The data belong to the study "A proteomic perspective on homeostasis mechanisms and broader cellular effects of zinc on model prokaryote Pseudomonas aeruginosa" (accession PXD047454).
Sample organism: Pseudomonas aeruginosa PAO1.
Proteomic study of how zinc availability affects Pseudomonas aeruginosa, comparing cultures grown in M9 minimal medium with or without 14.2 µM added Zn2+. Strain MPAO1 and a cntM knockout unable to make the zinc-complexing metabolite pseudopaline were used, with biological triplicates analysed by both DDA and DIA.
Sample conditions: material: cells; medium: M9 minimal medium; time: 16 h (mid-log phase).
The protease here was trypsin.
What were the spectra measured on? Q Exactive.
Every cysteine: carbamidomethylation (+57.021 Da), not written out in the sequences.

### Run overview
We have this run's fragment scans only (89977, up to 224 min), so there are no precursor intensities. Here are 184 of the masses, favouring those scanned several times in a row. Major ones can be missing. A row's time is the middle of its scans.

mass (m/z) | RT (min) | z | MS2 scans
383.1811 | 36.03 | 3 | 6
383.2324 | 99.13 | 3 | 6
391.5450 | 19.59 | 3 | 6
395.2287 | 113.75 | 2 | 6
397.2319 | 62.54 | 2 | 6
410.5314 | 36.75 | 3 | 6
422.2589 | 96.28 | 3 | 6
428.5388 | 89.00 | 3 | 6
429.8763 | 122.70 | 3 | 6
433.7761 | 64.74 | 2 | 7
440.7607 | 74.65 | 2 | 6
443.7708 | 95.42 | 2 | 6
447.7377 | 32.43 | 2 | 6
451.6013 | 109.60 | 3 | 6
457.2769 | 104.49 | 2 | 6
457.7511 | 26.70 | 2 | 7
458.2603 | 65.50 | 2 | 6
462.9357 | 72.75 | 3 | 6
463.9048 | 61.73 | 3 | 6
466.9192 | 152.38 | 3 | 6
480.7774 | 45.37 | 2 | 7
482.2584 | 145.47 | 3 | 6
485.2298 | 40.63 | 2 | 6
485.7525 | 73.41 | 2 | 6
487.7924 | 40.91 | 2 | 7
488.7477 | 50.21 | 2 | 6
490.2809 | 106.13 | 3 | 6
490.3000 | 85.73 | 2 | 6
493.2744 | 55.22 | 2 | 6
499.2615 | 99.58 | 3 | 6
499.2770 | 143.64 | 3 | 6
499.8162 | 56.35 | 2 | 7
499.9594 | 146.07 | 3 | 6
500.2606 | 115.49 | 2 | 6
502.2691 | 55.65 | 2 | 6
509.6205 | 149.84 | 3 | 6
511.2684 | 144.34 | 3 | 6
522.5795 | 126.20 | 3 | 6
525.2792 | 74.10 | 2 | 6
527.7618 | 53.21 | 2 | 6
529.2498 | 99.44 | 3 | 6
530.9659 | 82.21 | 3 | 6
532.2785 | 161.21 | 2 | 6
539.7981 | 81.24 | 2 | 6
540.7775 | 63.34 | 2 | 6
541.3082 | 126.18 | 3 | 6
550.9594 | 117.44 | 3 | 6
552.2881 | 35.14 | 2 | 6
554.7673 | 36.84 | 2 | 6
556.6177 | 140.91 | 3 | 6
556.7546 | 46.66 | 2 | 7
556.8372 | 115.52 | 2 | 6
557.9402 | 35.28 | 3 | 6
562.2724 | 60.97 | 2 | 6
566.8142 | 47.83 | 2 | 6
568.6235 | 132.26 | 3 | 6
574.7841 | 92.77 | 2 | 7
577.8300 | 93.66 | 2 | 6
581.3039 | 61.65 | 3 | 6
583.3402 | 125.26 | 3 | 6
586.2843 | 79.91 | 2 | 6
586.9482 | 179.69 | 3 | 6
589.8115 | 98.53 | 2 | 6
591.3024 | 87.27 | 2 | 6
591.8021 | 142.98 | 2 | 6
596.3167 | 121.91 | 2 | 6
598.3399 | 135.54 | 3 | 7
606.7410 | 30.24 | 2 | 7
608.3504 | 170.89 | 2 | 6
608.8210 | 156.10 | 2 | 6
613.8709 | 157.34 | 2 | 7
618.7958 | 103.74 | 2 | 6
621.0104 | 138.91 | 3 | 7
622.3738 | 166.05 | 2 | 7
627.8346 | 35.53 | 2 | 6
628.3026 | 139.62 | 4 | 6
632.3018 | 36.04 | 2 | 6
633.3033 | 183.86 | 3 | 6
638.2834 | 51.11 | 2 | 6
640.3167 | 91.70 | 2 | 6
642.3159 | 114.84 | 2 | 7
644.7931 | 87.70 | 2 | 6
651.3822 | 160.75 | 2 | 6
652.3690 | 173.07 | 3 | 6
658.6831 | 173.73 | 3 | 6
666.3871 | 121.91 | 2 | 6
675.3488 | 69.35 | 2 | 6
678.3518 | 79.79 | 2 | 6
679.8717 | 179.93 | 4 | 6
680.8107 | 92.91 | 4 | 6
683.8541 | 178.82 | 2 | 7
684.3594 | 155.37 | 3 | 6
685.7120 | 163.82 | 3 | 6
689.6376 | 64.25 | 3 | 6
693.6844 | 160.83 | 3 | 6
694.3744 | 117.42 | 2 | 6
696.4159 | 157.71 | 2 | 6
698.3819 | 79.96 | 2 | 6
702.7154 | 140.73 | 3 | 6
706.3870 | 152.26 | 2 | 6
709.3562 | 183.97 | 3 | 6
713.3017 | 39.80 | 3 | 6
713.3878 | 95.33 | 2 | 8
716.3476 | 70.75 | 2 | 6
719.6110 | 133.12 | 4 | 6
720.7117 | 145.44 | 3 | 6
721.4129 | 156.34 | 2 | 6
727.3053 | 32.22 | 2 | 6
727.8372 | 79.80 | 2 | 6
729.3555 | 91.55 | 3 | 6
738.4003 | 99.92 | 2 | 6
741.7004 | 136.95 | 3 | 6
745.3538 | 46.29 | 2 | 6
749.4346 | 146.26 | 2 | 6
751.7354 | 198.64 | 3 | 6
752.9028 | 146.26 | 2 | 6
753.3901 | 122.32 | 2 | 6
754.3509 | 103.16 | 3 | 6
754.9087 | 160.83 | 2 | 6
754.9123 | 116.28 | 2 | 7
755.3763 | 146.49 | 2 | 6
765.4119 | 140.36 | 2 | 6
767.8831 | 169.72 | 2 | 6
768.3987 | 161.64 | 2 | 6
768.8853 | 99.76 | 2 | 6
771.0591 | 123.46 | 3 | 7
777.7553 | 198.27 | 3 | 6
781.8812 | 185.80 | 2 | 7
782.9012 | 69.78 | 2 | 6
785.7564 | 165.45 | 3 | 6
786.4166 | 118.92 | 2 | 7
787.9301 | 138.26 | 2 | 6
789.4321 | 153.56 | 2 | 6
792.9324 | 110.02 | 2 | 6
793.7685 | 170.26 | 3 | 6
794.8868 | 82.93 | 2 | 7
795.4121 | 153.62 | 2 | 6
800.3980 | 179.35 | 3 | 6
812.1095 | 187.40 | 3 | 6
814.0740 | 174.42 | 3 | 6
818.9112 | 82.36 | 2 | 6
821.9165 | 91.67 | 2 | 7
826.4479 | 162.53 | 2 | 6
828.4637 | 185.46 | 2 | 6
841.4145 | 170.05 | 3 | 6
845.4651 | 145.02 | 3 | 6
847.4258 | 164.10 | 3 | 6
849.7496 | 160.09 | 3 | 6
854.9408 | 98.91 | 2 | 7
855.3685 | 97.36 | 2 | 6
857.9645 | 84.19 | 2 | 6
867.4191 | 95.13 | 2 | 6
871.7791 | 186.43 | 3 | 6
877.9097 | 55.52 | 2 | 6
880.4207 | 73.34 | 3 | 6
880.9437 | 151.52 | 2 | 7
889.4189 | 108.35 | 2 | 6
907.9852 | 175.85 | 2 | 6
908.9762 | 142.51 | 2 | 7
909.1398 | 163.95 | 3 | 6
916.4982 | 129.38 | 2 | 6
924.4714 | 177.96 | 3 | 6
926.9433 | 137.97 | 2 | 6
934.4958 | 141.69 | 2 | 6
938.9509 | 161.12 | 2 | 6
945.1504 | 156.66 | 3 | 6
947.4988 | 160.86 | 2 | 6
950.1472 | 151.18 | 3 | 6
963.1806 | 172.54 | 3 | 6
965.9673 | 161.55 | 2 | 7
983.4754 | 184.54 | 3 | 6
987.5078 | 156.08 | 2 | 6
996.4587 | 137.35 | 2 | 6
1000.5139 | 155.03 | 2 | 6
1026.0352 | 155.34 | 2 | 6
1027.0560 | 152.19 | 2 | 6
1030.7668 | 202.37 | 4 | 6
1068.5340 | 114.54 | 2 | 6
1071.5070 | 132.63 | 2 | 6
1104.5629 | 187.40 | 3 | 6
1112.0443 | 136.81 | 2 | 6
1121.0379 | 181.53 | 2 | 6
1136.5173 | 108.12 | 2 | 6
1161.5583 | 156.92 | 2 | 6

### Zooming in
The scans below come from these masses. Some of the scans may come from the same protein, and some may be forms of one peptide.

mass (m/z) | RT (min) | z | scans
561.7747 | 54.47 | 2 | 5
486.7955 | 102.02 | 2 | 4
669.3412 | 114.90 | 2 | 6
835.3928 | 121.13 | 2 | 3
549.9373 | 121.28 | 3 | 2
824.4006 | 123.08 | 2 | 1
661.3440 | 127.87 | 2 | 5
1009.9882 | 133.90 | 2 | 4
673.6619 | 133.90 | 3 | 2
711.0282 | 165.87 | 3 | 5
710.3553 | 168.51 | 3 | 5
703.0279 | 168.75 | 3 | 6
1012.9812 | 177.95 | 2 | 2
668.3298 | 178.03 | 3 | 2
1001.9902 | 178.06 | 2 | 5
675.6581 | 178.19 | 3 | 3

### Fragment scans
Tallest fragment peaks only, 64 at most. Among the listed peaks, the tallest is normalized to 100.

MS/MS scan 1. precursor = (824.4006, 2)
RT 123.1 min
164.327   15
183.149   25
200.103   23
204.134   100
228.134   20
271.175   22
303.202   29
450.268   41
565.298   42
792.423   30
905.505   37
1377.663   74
Ions assigned:
internal AQ	200.10
y2+	204.13
internal LN	228.13
y3+	303.20
y4+	450.27
y5+	565.30
y7+	792.42
y8+	905.51
y12+	1377.66
Best hit: AAQNDDQLNIDFVGK (prob. 99%)

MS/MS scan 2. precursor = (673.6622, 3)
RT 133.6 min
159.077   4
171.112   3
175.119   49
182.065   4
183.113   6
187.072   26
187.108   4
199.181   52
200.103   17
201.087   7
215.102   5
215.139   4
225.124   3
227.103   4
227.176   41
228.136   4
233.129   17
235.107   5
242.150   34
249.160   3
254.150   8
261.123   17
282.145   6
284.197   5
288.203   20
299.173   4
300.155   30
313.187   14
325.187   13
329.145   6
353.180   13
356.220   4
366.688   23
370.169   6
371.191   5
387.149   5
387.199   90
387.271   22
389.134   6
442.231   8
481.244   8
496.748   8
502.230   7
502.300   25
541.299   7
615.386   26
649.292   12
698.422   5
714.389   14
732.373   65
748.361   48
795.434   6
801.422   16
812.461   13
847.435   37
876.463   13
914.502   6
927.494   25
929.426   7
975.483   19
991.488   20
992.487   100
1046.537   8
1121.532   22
Ions assigned:
y1+	175.12
b2-NH3+	225.12
b2+	242.15
y2+	288.20
b3+	313.19
internal QAE	329.15
y3+	387.27
internal SDAD	389.13
b4+	442.23
y4+	502.30
b5+	541.30
y5+	615.39
y6-CH4SO+	698.42
y7-CH4SO+	812.46
y7+	876.46
y8-CH4SO+	927.49
b9+	929.43
y8+	991.49
Best hit: LQAEVSDADVDNM(ox)LDVLR (prob. 99%)
Probable second peptide in the scan: EGLAQVVFDPDR, charge 2, m/z 673.34; its peaks: b2+ 187.07, b3+ 300.16, b4+ 371.19, y3+ 387.20, y4+ 502.23, y5+ 649.29, y6+ 748.36, y7+ 847.44

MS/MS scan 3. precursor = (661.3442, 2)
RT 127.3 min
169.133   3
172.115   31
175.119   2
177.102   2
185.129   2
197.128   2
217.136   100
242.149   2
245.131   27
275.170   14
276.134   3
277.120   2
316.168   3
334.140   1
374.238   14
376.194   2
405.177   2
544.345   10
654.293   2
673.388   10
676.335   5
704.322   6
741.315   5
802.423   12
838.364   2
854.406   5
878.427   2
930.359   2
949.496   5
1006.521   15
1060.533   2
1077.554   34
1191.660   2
Ions assigned:
internal IA	185.13
a2+	217.14
internal IAG	242.15
b2+	245.13
y3+	275.17
internal AGF	276.13
b3+	316.17
internal GFE	334.14
y4+	374.24
internal AGFE	405.18
y6+	544.35
y7+	673.39
y8+	802.42
y9+	949.50
y10+	1006.52
y11-NH3+	1060.53
y11+	1077.55
Best hit: MIAGFEEGLVGAK (prob. 99%)

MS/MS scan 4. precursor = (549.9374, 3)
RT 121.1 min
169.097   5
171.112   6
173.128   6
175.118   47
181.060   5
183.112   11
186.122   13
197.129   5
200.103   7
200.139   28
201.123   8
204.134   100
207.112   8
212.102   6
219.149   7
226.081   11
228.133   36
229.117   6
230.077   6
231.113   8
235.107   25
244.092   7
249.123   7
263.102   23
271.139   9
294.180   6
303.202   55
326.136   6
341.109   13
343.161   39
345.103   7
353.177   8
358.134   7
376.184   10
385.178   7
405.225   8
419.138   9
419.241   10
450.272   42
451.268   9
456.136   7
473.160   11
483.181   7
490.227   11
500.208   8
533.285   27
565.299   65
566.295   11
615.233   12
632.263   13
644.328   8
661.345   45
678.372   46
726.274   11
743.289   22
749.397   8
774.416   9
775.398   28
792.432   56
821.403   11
The same neutral mass as scan 1, at another charge, but 2 min earlier. Shared peaks include that scan's y2+, y3+, y4+, y5+ and y7+.
Ions assigned:
y2-H2O+	186.12
internal AQ	200.10
internal LN-CO	200.14
internal ID-CO	201.12
y2+	204.13
internal LN	228.13
internal ID	229.12
internal ND	230.08
internal DF-CO	235.11
internal DQ	244.09
internal DF	263.10
b3+	271.14
y3+	303.20
internal NID	343.16
internal NDD	345.10
internal QND	358.13
internal IDF	376.18
b4+	385.18
y4+	450.27
internal QNDD	473.16
b5-NH3+	483.18
internal NIDF	490.23
b5+	500.21
y5+	565.30
y10-NH3++	566.30
b6+	615.23
y6-NH3+	661.35
y6+	678.37
b7-NH3+	726.27
b7+	743.29
y7-H2O+	774.42
y7-NH3+	775.40
y7+	792.43
Best hit: AAQNDDQLNIDFVGK (prob. 99%)

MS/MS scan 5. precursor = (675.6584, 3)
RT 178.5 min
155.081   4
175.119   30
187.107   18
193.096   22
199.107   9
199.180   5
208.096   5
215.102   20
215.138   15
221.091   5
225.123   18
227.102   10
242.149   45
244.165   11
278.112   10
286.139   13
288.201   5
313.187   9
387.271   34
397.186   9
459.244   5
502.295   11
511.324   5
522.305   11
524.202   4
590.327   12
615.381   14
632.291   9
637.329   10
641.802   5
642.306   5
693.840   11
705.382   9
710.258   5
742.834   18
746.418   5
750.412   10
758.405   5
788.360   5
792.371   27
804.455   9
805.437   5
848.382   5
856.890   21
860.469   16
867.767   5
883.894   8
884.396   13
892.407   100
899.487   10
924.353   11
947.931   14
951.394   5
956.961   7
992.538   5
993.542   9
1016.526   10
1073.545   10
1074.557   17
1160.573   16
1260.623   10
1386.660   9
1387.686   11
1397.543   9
Against scan 2, this peptide measures about 5.99 Da heavier. The peaks in common include that scan's b2+, b3+, y1+, y2+, y3+, y4+ and y5+.
Ions assigned:
y1+	175.12
internal VS	187.11
internal DV	215.10
b2-NH3+	225.12
b2+	242.15
internal ADV	286.14
y2+	288.20
b3+	313.19
y3+	387.27
y4+	502.30
y5+	615.38
y13++	742.83
y6+	746.42
y14++	792.37
y15-NH3++	848.38
y15++	856.89
y7+	860.47
y16-NH3++	883.89
y16-NH3++ isotope	884.40
y16++	892.41
y17-NH3++	947.93
b9+	951.39
y9+	1074.56
y11+	1260.62
Best hit: LQAEVSDADVDNMLDVLR with a sodium ion in place of a proton (+21.982 Da) (unlocalised) (prob. 90%)

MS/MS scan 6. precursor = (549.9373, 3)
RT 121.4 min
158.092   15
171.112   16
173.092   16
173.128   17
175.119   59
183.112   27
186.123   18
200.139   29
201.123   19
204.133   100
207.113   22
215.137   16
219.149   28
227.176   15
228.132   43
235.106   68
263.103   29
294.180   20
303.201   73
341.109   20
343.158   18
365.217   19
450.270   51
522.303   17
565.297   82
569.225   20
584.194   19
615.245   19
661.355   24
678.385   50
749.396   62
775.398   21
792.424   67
Same precursor as scan 4 and at about the same time. The peaks in common include that scan's b6+, y2+, y3+, y4+, y5+, y6+ and y7+.
Ions assigned:
y2-H2O+	186.12
internal LN-CO	200.14
y2+	204.13
internal LN	228.13
internal DF-CO	235.11
internal DF	263.10
y3+	303.20
internal NID	343.16
y4+	450.27
y5+	565.30
b6+	615.25
y6-NH3+	661.36
y6+	678.39
y7-NH3+	775.40
y7+	792.42
Best hit: AAQNDDQLNIDFVGK (prob. 99%)

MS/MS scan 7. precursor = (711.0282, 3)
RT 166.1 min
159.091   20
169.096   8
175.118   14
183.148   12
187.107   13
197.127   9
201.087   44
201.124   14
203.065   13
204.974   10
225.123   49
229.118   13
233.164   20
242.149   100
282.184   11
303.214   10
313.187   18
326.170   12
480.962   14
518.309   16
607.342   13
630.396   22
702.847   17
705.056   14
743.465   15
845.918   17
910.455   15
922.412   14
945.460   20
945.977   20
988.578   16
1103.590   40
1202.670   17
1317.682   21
Compared with scan 5, the neutral mass is about 106.11 Da heavier. The peaks in common include that scan's b2+ and b3+. Moved by the same mass, divided by the ion's charge: scan 5's y16++ to 945.46 (y17++ here).
Ions assigned:
internal VS-H2O	169.10
internal VS	187.11
internal AE	201.09
internal EV-CO	201.12
internal SD	203.07
b2-NH3+	225.12
internal EV	229.12
b2+	242.15
y2+	303.21
b3+	313.19
y5+	630.40
y6+	743.47
y17++	945.46
y8+	988.58
y9+	1103.59
y10+	1202.67
y11+	1317.68
Best hit: LQAEVSDADVDNMLDVLRK (prob. 99%)

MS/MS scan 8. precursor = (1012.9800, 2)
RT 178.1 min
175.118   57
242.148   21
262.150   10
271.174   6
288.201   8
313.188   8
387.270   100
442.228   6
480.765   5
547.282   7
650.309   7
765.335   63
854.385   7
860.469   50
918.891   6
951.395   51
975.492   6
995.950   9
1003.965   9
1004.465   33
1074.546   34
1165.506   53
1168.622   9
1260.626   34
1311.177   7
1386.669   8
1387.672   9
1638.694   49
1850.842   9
Same neutral mass as scan 5, at another charge and at about the same time. A modification may sit on another residue here, which would move the fragments between the two sites. The peaks in common include that scan's b3+, b9+, y1+, y2+, y3+, y7+, y9+ and y11+.
Ions assigned:
y1+	175.12
b2+	242.15
y2-NH3+	271.17
y2+	288.20
b3+	313.19
y3+	387.27
b6+	650.31
b7+	765.34
y7+	860.47
b9+	951.40
y8+	975.49
prec-H2O++	1003.97
prec-NH3++	1004.47
y9+	1074.55
b11+	1165.51
y11+	1260.63
b15+	1638.69
b17+	1850.84
Best hit: LQAEVSDADVDNMLDVLR and a sodium ion in place of a proton (+21.982 Da), position not fixed by the fragments (prob. 90%)

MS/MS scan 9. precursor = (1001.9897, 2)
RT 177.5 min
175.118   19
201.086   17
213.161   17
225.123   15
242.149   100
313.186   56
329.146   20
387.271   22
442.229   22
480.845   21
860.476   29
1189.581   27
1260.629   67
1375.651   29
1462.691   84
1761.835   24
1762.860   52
Relative to scan 2, the neutral mass is about 16.00 Da lighter. Shared peaks include that scan's b2+, b3+, b4+, y1+ and y3+. Moved by the same mass: scan 2's y7+ to 860.48.
Ions assigned:
y1+	175.12
internal AE	201.09
internal VL	213.16
b2-NH3+	225.12
b2+	242.15
b3+	313.19
internal QAE	329.15
y3+	387.27
b4+	442.23
y7+	860.48
y10+	1189.58
y11+	1260.63
y12+	1375.65
y13+	1462.69
y16+	1761.84
Best hit: LQAEVSDADVDNMLDVLR (prob. 99%)

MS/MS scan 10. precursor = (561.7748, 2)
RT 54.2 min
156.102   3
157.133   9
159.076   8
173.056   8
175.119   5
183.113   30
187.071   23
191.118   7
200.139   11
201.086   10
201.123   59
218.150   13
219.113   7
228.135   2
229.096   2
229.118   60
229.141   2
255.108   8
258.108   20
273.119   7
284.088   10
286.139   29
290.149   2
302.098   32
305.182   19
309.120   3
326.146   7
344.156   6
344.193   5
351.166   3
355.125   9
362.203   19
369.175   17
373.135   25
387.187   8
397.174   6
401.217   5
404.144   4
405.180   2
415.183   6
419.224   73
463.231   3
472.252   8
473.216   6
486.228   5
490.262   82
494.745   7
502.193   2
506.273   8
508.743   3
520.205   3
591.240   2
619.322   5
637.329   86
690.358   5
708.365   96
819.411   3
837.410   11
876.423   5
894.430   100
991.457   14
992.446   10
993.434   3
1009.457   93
Ions assigned:
internal SA	159.08
internal DG	173.06
internal GE	187.07
internal AF-CO	191.12
y2-H2O+	200.14
internal EA	201.09
a2+	201.12
y2+	218.15
internal AF	219.11
b2+	229.12
internal GEA	258.11
internal AGGS	273.12
internal DGE-H2O	284.09
b3+	286.14
internal AFA	290.15
internal DGE	302.10
y3+	305.18
y4-H2O+	344.19
y4+	362.20
internal DGEA	373.14
a4+	387.19
b4-H2O+	397.17
y5-H2O+	401.22
b4+	415.18
y5+	419.22
y6-H2O+	472.25
y6+	490.26
y7-H2O+	619.32
y7+	637.33
y8-H2O+	690.36
y8+	708.37
y9+	837.41
y10-H2O+	876.42
y10+	894.43
y11+	1009.46
Best hit: IDGEAFAGGSAK (prob. 99%)

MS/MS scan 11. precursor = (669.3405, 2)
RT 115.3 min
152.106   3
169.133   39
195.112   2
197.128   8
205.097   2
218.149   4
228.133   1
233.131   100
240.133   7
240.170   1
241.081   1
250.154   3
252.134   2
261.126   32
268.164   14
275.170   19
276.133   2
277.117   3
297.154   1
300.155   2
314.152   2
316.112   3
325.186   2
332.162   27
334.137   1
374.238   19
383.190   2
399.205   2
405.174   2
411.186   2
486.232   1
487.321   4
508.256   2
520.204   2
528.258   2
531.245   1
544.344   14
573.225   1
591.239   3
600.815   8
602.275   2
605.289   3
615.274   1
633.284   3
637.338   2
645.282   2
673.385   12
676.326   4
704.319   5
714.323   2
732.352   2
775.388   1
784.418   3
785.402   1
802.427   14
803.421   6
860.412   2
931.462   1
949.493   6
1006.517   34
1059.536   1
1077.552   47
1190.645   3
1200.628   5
Against scan 3, the neutral mass is about 15.99 Da heavier. Recurring here: scan 3's y3+, y4+, y6+, y7+, y8+, y9+, y10+ and y11+. Moved by the same mass: that scan's b2+ to 261.13, b3+ to 332.16.
Ions assigned:
b2-CH4SO+	197.13
internal GF	205.10
y2+	218.15
internal VGA	228.13
a2+	233.13
b2+	261.13
b3-CH4SO+	268.16
y3+	275.17
internal AGF	276.13
internal FE	277.12
internal EGL	300.16
b3-H2O+	314.15
internal EEG	316.11
b4-CH4SO+	325.19
b3+	332.16
internal GFE	334.14
y4+	374.24
internal AGFE	405.17
y5+	487.32
y6+	544.34
prec-CH4SO++	637.34
y7+	673.39
y8-H2O+	784.42
y8-NH3+	785.40
y8+	802.43
y9+	949.49
y10+	1006.52
y11-H2O+	1059.54
y11+	1077.55
y12+	1190.65
Best hit: M(ox)IAGFEEGLVGAK (prob. 99%)

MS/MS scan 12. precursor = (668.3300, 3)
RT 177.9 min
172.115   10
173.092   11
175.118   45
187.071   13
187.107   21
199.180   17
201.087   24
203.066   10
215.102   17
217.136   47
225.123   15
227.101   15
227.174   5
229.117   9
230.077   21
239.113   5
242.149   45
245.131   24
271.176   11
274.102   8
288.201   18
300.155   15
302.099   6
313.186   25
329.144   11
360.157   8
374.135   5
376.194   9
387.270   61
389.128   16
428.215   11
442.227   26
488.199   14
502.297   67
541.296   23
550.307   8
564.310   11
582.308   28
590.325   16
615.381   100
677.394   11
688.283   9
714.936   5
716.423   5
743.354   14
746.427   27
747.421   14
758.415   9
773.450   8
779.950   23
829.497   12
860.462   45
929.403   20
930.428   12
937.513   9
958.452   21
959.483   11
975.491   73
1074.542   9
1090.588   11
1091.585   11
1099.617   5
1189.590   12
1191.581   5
The same neutral mass as scan 9, in a different charge state and at about the same time. Shared peaks include scan 9's b2+, b3+, b4+, y1+, y3+, y7+ and y10+.
Ions assigned:
internal AE-CO	173.09
y1+	175.12
internal DA	187.07
internal VS	187.11
internal AE	201.09
internal SD	203.07
internal DV	215.10
internal ML-CO	217.14
b2-NH3+	225.12
internal EV	229.12
internal DN	230.08
b2+	242.15
internal ML	245.13
y2-NH3+	271.18
internal SDA	274.10
y2+	288.20
internal AEV	300.16
internal DAD	302.10
b3+	313.19
internal QAE	329.14
internal MLD	360.16
y3+	387.27
internal SDAD	389.13
internal QAEV	428.22
b4+	442.23
y4+	502.30
b5+	541.30
y5+	615.38
b7+	743.35
y6+	746.43
y7+	860.46
y8+	975.49
y10+	1189.59
Best hit: LQAEVSDADVDNMLDVLR (prob. 99%)

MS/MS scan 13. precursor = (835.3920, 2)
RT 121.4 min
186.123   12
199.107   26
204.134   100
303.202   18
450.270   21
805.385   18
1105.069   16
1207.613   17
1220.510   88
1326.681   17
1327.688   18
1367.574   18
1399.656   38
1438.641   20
Ions assigned:
y2-H2O+	186.12
y2+	204.13
y3+	303.20
y4+	450.27
b11+	1220.51
b12+	1367.57
y12+	1399.66
Best hit: AAQNDDQLNIDFVGK with a sodium ion in place of a proton (+21.982 Da) (unlocalised) (prob. 40%); alternatively anything else (prob. 60%)

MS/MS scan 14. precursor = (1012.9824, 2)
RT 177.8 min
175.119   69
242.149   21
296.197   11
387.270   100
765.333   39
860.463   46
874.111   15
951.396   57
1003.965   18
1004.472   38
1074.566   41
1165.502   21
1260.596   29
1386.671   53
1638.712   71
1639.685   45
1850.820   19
Ions assigned:
y1+	175.12
b2+	242.15
y3+	387.27
b7+	765.33
y7+	860.46
b9+	951.40
prec-H2O++	1003.97
prec-NH3++	1004.47
y9+	1074.57
b11+	1165.50
b15+	1638.71
b17+	1850.82
Best hit: LQAEVSDADVDNMLDVLR + a sodium ion in place of a proton (+21.982 Da) (site open) (prob. 40%); alternatively anything else (prob. 60%)

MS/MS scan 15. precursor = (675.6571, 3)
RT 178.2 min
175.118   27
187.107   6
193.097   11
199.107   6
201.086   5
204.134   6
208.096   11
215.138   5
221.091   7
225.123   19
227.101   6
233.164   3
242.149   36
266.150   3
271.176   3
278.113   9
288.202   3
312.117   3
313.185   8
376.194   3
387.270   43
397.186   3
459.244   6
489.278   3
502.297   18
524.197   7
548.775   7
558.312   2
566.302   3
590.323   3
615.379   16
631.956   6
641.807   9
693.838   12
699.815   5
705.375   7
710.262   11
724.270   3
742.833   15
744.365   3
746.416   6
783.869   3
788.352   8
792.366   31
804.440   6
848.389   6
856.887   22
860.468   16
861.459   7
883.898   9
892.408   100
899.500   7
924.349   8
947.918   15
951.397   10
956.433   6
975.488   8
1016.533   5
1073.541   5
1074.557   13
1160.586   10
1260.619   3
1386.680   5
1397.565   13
Same precursor as scan 5 and at about the same time. A modification may sit on another residue here, which would move the fragments between the two sites. Shared peaks include that scan's y5+, y6+, y7+, y9+, y13++, y14++, y15++ and y16++.
Ions assigned:
y1+	175.12
internal VS	187.11
internal AE	201.09
b2-NH3+	225.12
b2+	242.15
y2-NH3+	271.18
y2+	288.20
b3+	313.19
y3+	387.27
y4+	502.30
y5+	615.38
y11++	641.81
y13++	742.83
y6+	746.42
y14++	792.37
y15++	856.89
y7+	860.47
y16-NH3++	883.90
y16++	892.41
y17-NH3++	947.92
b9+	951.40
y17++	956.43
y8+	975.49
y9+	1074.56
Best hit: LQAEVSDADVDNMLDVLR plus a sodium ion in place of a proton (+21.982 Da), site not determined (prob. 90%)

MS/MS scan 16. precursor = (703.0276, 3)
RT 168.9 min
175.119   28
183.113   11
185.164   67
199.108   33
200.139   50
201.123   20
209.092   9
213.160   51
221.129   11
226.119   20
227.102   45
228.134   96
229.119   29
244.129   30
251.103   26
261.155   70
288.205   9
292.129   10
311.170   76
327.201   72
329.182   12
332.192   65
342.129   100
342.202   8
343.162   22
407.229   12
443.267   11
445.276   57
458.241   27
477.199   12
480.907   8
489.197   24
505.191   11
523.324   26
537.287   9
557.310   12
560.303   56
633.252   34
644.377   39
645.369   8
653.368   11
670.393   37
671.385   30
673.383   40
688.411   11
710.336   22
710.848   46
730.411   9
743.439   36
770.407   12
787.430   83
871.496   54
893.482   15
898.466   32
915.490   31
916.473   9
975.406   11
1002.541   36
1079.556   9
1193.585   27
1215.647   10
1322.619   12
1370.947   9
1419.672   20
Ions assigned:
a2+	185.16
internal PE-CO	199.11
internal LN-CO	200.14
internal LD-CO	201.12
internal PE-H2O	209.09
b2+	213.16
internal PE	227.10
internal LN	228.13
internal LD	229.12
y2-NH3+	244.13
y2+	261.16
internal YQ	292.13
internal NLT-H2O	311.17
b3+	327.20
internal NLT	329.18
y3+	332.19
internal PED	342.13
internal LDL	342.20
internal NLD	343.16
y4+	445.28
internal FPED	489.20
internal PEDY	505.19
b5-H2O+	523.32
y5+	560.30
internal PEDYQ	633.25
b6-H2O+	670.39
y6+	673.38
y12++	710.34
y7-NH3+	770.41
y7+	787.43
y8-NH3+	898.47
y8+	915.49
y10+	1193.59
y11+	1322.62
y12+	1419.67
Best hit: VLNLTFPEDYQNLDLANK (prob. 99%)

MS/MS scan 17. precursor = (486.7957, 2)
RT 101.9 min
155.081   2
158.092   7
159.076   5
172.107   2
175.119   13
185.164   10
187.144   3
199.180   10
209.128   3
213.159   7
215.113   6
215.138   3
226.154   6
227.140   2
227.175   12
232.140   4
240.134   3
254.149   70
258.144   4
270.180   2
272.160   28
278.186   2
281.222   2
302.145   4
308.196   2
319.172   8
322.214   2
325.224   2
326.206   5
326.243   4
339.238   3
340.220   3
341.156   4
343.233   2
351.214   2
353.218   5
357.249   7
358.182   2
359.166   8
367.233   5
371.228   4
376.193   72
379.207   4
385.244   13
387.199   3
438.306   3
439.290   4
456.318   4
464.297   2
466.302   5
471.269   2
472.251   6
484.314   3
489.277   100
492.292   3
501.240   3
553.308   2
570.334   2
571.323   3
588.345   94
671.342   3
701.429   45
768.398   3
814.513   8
Ions assigned:
y1-NH3+	158.09
b2+	159.08
y1+	175.12
internal LV-CO	185.16
internal TL-CO	187.14
internal LL-CO	199.18
internal LV	213.16
y2-NH3+	215.11
internal TL	215.14
internal LL	227.18
y2+	232.14
internal LGS-H2O	240.13
b3-H2O+	254.15
internal LGS	258.14
internal VLG	270.18
b3+	272.16
y3-NH3+	302.15
y3+	319.17
internal LLV	326.24
y7++	351.21
a4+	357.25
y4-H2O+	358.18
y4-NH3+	359.17
b4-H2O+	367.23
y4+	376.19
b4+	385.24
a5+	456.32
b5-H2O+	466.30
y5-H2O+	471.27
y5-NH3+	472.25
b5+	484.31
y5+	489.28
y6-H2O+	570.33
y6-NH3+	571.32
y6+	588.35
y7+	701.43
y8+	814.51
Best hit: GTLLVLGSGR (prob. 99%)

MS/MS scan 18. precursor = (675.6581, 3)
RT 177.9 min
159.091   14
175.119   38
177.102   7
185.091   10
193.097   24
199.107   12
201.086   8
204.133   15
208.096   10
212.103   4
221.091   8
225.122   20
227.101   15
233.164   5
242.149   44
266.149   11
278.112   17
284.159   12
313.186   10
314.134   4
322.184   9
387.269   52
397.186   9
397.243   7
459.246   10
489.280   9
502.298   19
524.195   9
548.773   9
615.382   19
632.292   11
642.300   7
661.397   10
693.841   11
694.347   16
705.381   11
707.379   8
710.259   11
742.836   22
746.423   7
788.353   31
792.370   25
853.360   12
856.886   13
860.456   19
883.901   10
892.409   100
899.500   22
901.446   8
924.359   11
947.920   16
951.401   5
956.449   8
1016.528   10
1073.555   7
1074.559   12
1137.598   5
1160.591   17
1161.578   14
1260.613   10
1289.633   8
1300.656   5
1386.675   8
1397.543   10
Same precursor as scan 5. The peaks in common include scan 5's y6+, y7+, y9+, y11+, y13++, y14++, y15++ and y16++.
Ions assigned:
y1+	175.12
internal AE	201.09
b2-NH3+	225.12
b2+	242.15
b3+	313.19
y3+	387.27
y4+	502.30
y5+	615.38
y13++	742.84
y6+	746.42
y14++	792.37
y15++	856.89
y7+	860.46
y16-NH3++	883.90
y16++	892.41
y17-NH3++	947.92
b9+	951.40
y17++	956.45
y9+	1074.56
y11+	1260.61
Best hit: LQAEVSDADVDNMLDVLR with a sodium ion in place of a proton (+21.982 Da); the site is not settled (prob. 90%)

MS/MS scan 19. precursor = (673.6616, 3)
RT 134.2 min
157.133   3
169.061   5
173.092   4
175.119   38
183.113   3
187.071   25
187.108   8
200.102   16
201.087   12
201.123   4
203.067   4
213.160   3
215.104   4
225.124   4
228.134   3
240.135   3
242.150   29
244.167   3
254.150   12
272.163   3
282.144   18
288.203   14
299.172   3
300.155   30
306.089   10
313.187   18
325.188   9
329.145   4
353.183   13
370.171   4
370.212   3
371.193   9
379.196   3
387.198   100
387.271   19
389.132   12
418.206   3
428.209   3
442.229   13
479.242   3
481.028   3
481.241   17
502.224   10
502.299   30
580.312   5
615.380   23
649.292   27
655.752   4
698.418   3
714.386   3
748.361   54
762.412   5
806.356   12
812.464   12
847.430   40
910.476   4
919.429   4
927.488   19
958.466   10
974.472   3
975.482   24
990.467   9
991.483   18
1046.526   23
Same precursor as scan 2. The peaks in common include scan 2's b3+, b4+, y1+, y2+, y3+, y4+, y5+ and y8+.
Ions assigned:
y1+	175.12
b2-NH3+	225.12
b2+	242.15
y2+	288.20
b3+	313.19
internal QAE	329.15
y3+	387.27
internal SDAD	389.13
b4+	442.23
y4+	502.30
y5+	615.38
y6-CH4SO+	698.42
y6+	762.41
y7-CH4SO+	812.46
y8-CH4SO+	927.49
y8+	991.48
Best hit: LQAEVSDADVDNM(ox)LDVLR (prob. 99%)
Probable second peptide in the scan: EGLAQVVFDPDR, charge 2, m/z 673.34; its peaks: b2+ 187.07, b3+ 300.16, b4+ 371.19, y3+ 387.20, y4+ 502.22, y5+ 649.29, y6+ 748.36, y7+ 847.43, y8+ 975.48, y9+ 1046.53

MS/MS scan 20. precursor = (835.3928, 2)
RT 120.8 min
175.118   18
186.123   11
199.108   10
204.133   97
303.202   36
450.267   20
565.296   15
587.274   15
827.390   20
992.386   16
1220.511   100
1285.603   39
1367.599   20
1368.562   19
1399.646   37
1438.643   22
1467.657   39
Relative to scan 4, this peptide measures about 21.98 Da heavier. The peaks in common include scan 4's y2+, y3+, y4+ and y5+.
Ions assigned:
y2-H2O+	186.12
y2+	204.13
y3+	303.20
y4+	450.27
y5+	565.30
b9+	992.39
b11+	1220.51
y11+	1285.60
b12+	1367.60
y12+	1399.65
Best hit: AAQNDDQLNIDFVGK with a sodium ion in place of a proton (+21.982 Da); the site is not settled (prob. 90%)

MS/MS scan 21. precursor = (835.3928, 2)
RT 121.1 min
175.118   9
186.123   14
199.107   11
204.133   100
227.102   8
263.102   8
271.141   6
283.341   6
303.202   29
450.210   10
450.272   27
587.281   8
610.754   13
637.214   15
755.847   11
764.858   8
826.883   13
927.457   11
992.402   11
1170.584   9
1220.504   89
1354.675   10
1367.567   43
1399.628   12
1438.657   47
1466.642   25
The same precursor as scan 20 and at about the same time. A modification may sit on another residue here, which would move the fragments between the two sites. The peaks in common include that scan's b9+, b11+, y2+, y3+, y4+ and y12+.
Ions assigned:
y2-H2O+	186.12
y2+	204.13
internal DF	263.10
b3+	271.14
y3+	303.20
y4+	450.27
b6+	637.21
y13-NH3++	755.85
prec-NH3++	826.88
b9+	992.40
y10+	1170.58
b11+	1220.50
b12+	1367.57
y12+	1399.63
a13+	1438.66
b13+	1466.64
Best hit: AAQNDDQLNIDFVGK with a sodium ion in place of a proton (+21.982 Da); the site is not settled (prob. 90%)

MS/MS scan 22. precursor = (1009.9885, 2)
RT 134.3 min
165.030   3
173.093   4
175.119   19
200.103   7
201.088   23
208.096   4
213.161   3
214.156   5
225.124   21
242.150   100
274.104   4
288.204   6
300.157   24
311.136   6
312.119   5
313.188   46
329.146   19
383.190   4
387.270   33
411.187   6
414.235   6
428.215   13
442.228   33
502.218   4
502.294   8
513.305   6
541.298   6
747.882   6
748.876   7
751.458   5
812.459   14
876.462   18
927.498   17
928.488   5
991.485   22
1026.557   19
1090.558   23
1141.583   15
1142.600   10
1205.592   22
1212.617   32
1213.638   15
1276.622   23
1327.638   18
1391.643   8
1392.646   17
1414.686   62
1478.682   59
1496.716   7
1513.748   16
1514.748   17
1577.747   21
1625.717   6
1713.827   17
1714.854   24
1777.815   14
Same neutral mass as scan 19, at another charge and at about the same time. Recurring here: that scan's b2+, b3+, b4+, y1+, y2+, y3+, y4+ and y8+.
Ions assigned:
internal AE-CO	173.09
y1+	175.12
internal QA	200.10
internal AE	201.09
internal VL	213.16
a2+	214.16
b2-NH3+	225.12
b2+	242.15
internal SDA	274.10
y2+	288.20
internal AEV	300.16
internal QAE-H2O	311.14
b3+	313.19
internal QAE	329.15
y3+	387.27
a4+	414.24
internal QAEV	428.22
b4+	442.23
y4+	502.29
a5+	513.31
b5+	541.30
y7-CH4SO+	812.46
y7+	876.46
y8+	991.49
y9-CH4SO+	1026.56
y9+	1090.56
y10-CH4SO+	1141.58
y10+	1205.59
y11-CH4SO+	1212.62
y11+	1276.62
y12+	1391.64
y13-CH4SO+	1414.69
y13+	1478.68
y14-CH4SO+	1513.75
y14-CH4SO+ isotope	1514.75
y14+	1577.75
y16-CH4SO+	1713.83
y16+	1777.82
Best hit: LQAEVSDADVDNM(ox)LDVLR (prob. 99%)

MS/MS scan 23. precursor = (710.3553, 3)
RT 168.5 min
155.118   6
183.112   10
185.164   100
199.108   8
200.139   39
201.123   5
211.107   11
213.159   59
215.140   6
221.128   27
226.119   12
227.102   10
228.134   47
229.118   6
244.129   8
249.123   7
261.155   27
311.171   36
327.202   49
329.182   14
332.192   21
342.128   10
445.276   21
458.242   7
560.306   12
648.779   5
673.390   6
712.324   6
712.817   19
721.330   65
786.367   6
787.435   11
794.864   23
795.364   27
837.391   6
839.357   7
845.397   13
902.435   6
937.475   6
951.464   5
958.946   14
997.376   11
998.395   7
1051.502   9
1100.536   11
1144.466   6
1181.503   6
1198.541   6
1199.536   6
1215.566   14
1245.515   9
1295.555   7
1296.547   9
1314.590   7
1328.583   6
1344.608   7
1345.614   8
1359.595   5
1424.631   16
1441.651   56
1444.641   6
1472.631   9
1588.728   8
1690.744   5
Compared with scan 16, this peptide measures about 21.98 Da heavier. Shared peaks include scan 16's b2+, b3+, y2+, y3+, y4+, y5+, y6+ and y7+. Moved by the same mass, divided by the ion's charge: scan 16's y10+ to 1215.57, y11+ to 1344.61, y12+ to 1441.65, y12++ to 721.33.
Ions assigned:
a2+	185.16
internal PE-CO	199.11
internal LN-CO	200.14
internal LD-CO	201.12
b2+	213.16
internal LT	215.14
internal TF-CO	221.13
internal PE	227.10
internal LN	228.13
internal LD	229.12
y2-NH3+	244.13
internal TF	249.12
y2+	261.16
internal NLT-H2O	311.17
b3+	327.20
internal NLT	329.18
y3+	332.19
y4+	445.28
y8++	458.24
y5+	560.31
y6+	673.39
y12-H2O++	712.32
y12-NH3++	712.82
y12++	721.33
y13-NH3++	786.37
y7+	787.44
y13++	794.86
y13++ isotope	795.36
y14++	845.40
y16++	958.95
b9+	1051.50
y10-NH3+	1198.54
y10-NH3+ isotope	1199.54
y10+	1215.57
y11+	1344.61
y11+ isotope	1345.61
y12-NH3+	1424.63
y12+	1441.65
y13+	1588.73
Best hit: VLNLTFPEDYQNLDLANK, carrying a sodium ion in place of a proton (+21.982 Da) at an undetermined site (prob. 90%)

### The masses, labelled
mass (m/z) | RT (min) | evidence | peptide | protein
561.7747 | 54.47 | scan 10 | IDGEAFAGGSAK | tig
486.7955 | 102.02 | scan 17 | GTLLVLGSGR | tig
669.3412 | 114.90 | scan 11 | M(ox)IAGFEEGLVGAK | tig
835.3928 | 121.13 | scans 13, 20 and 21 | AAQNDDQLNIDFVGK plus a sodium ion in place of a proton (+21.982 Da), site not determined | tig
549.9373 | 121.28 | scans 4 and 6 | AAQNDDQLNIDFVGK | tig
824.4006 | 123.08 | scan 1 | AAQNDDQLNIDFVGK | tig
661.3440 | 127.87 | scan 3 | MIAGFEEGLVGAK | tig
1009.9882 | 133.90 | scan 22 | LQAEVSDADVDNM(ox)LDVLR | tig
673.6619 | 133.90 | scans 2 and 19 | LQAEVSDADVDNM(ox)LDVLR | tig
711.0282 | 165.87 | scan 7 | LQAEVSDADVDNMLDVLRK | tig
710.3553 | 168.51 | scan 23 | VLNLTFPEDYQNLDLANK + a sodium ion in place of a proton (+21.982 Da) (site open) | tig
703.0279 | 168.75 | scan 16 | VLNLTFPEDYQNLDLANK | tig
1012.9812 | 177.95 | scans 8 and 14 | LQAEVSDADVDNMLDVLR with a sodium ion in place of a proton (+21.982 Da) (unlocalised) | tig
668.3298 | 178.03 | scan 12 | LQAEVSDADVDNMLDVLR | tig
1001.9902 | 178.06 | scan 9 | LQAEVSDADVDNMLDVLR | tig
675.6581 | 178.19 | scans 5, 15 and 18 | LQAEVSDADVDNMLDVLR with a sodium ion in place of a proton (+21.982 Da) (unlocalised) | tig

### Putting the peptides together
- Scans 1, 2, 3, 4, 5, 6, 7, 8, 9, 10, 11, 12, 15, 16, 17, 18, 19, 20, 21, 22 and 23: 7 peptides of Trigger factor (tig, Q9I2U2). These scans cover residues 128-146, 157-206 and 212-229 of its 436 residues. Scans 13 and 14 may belong here too.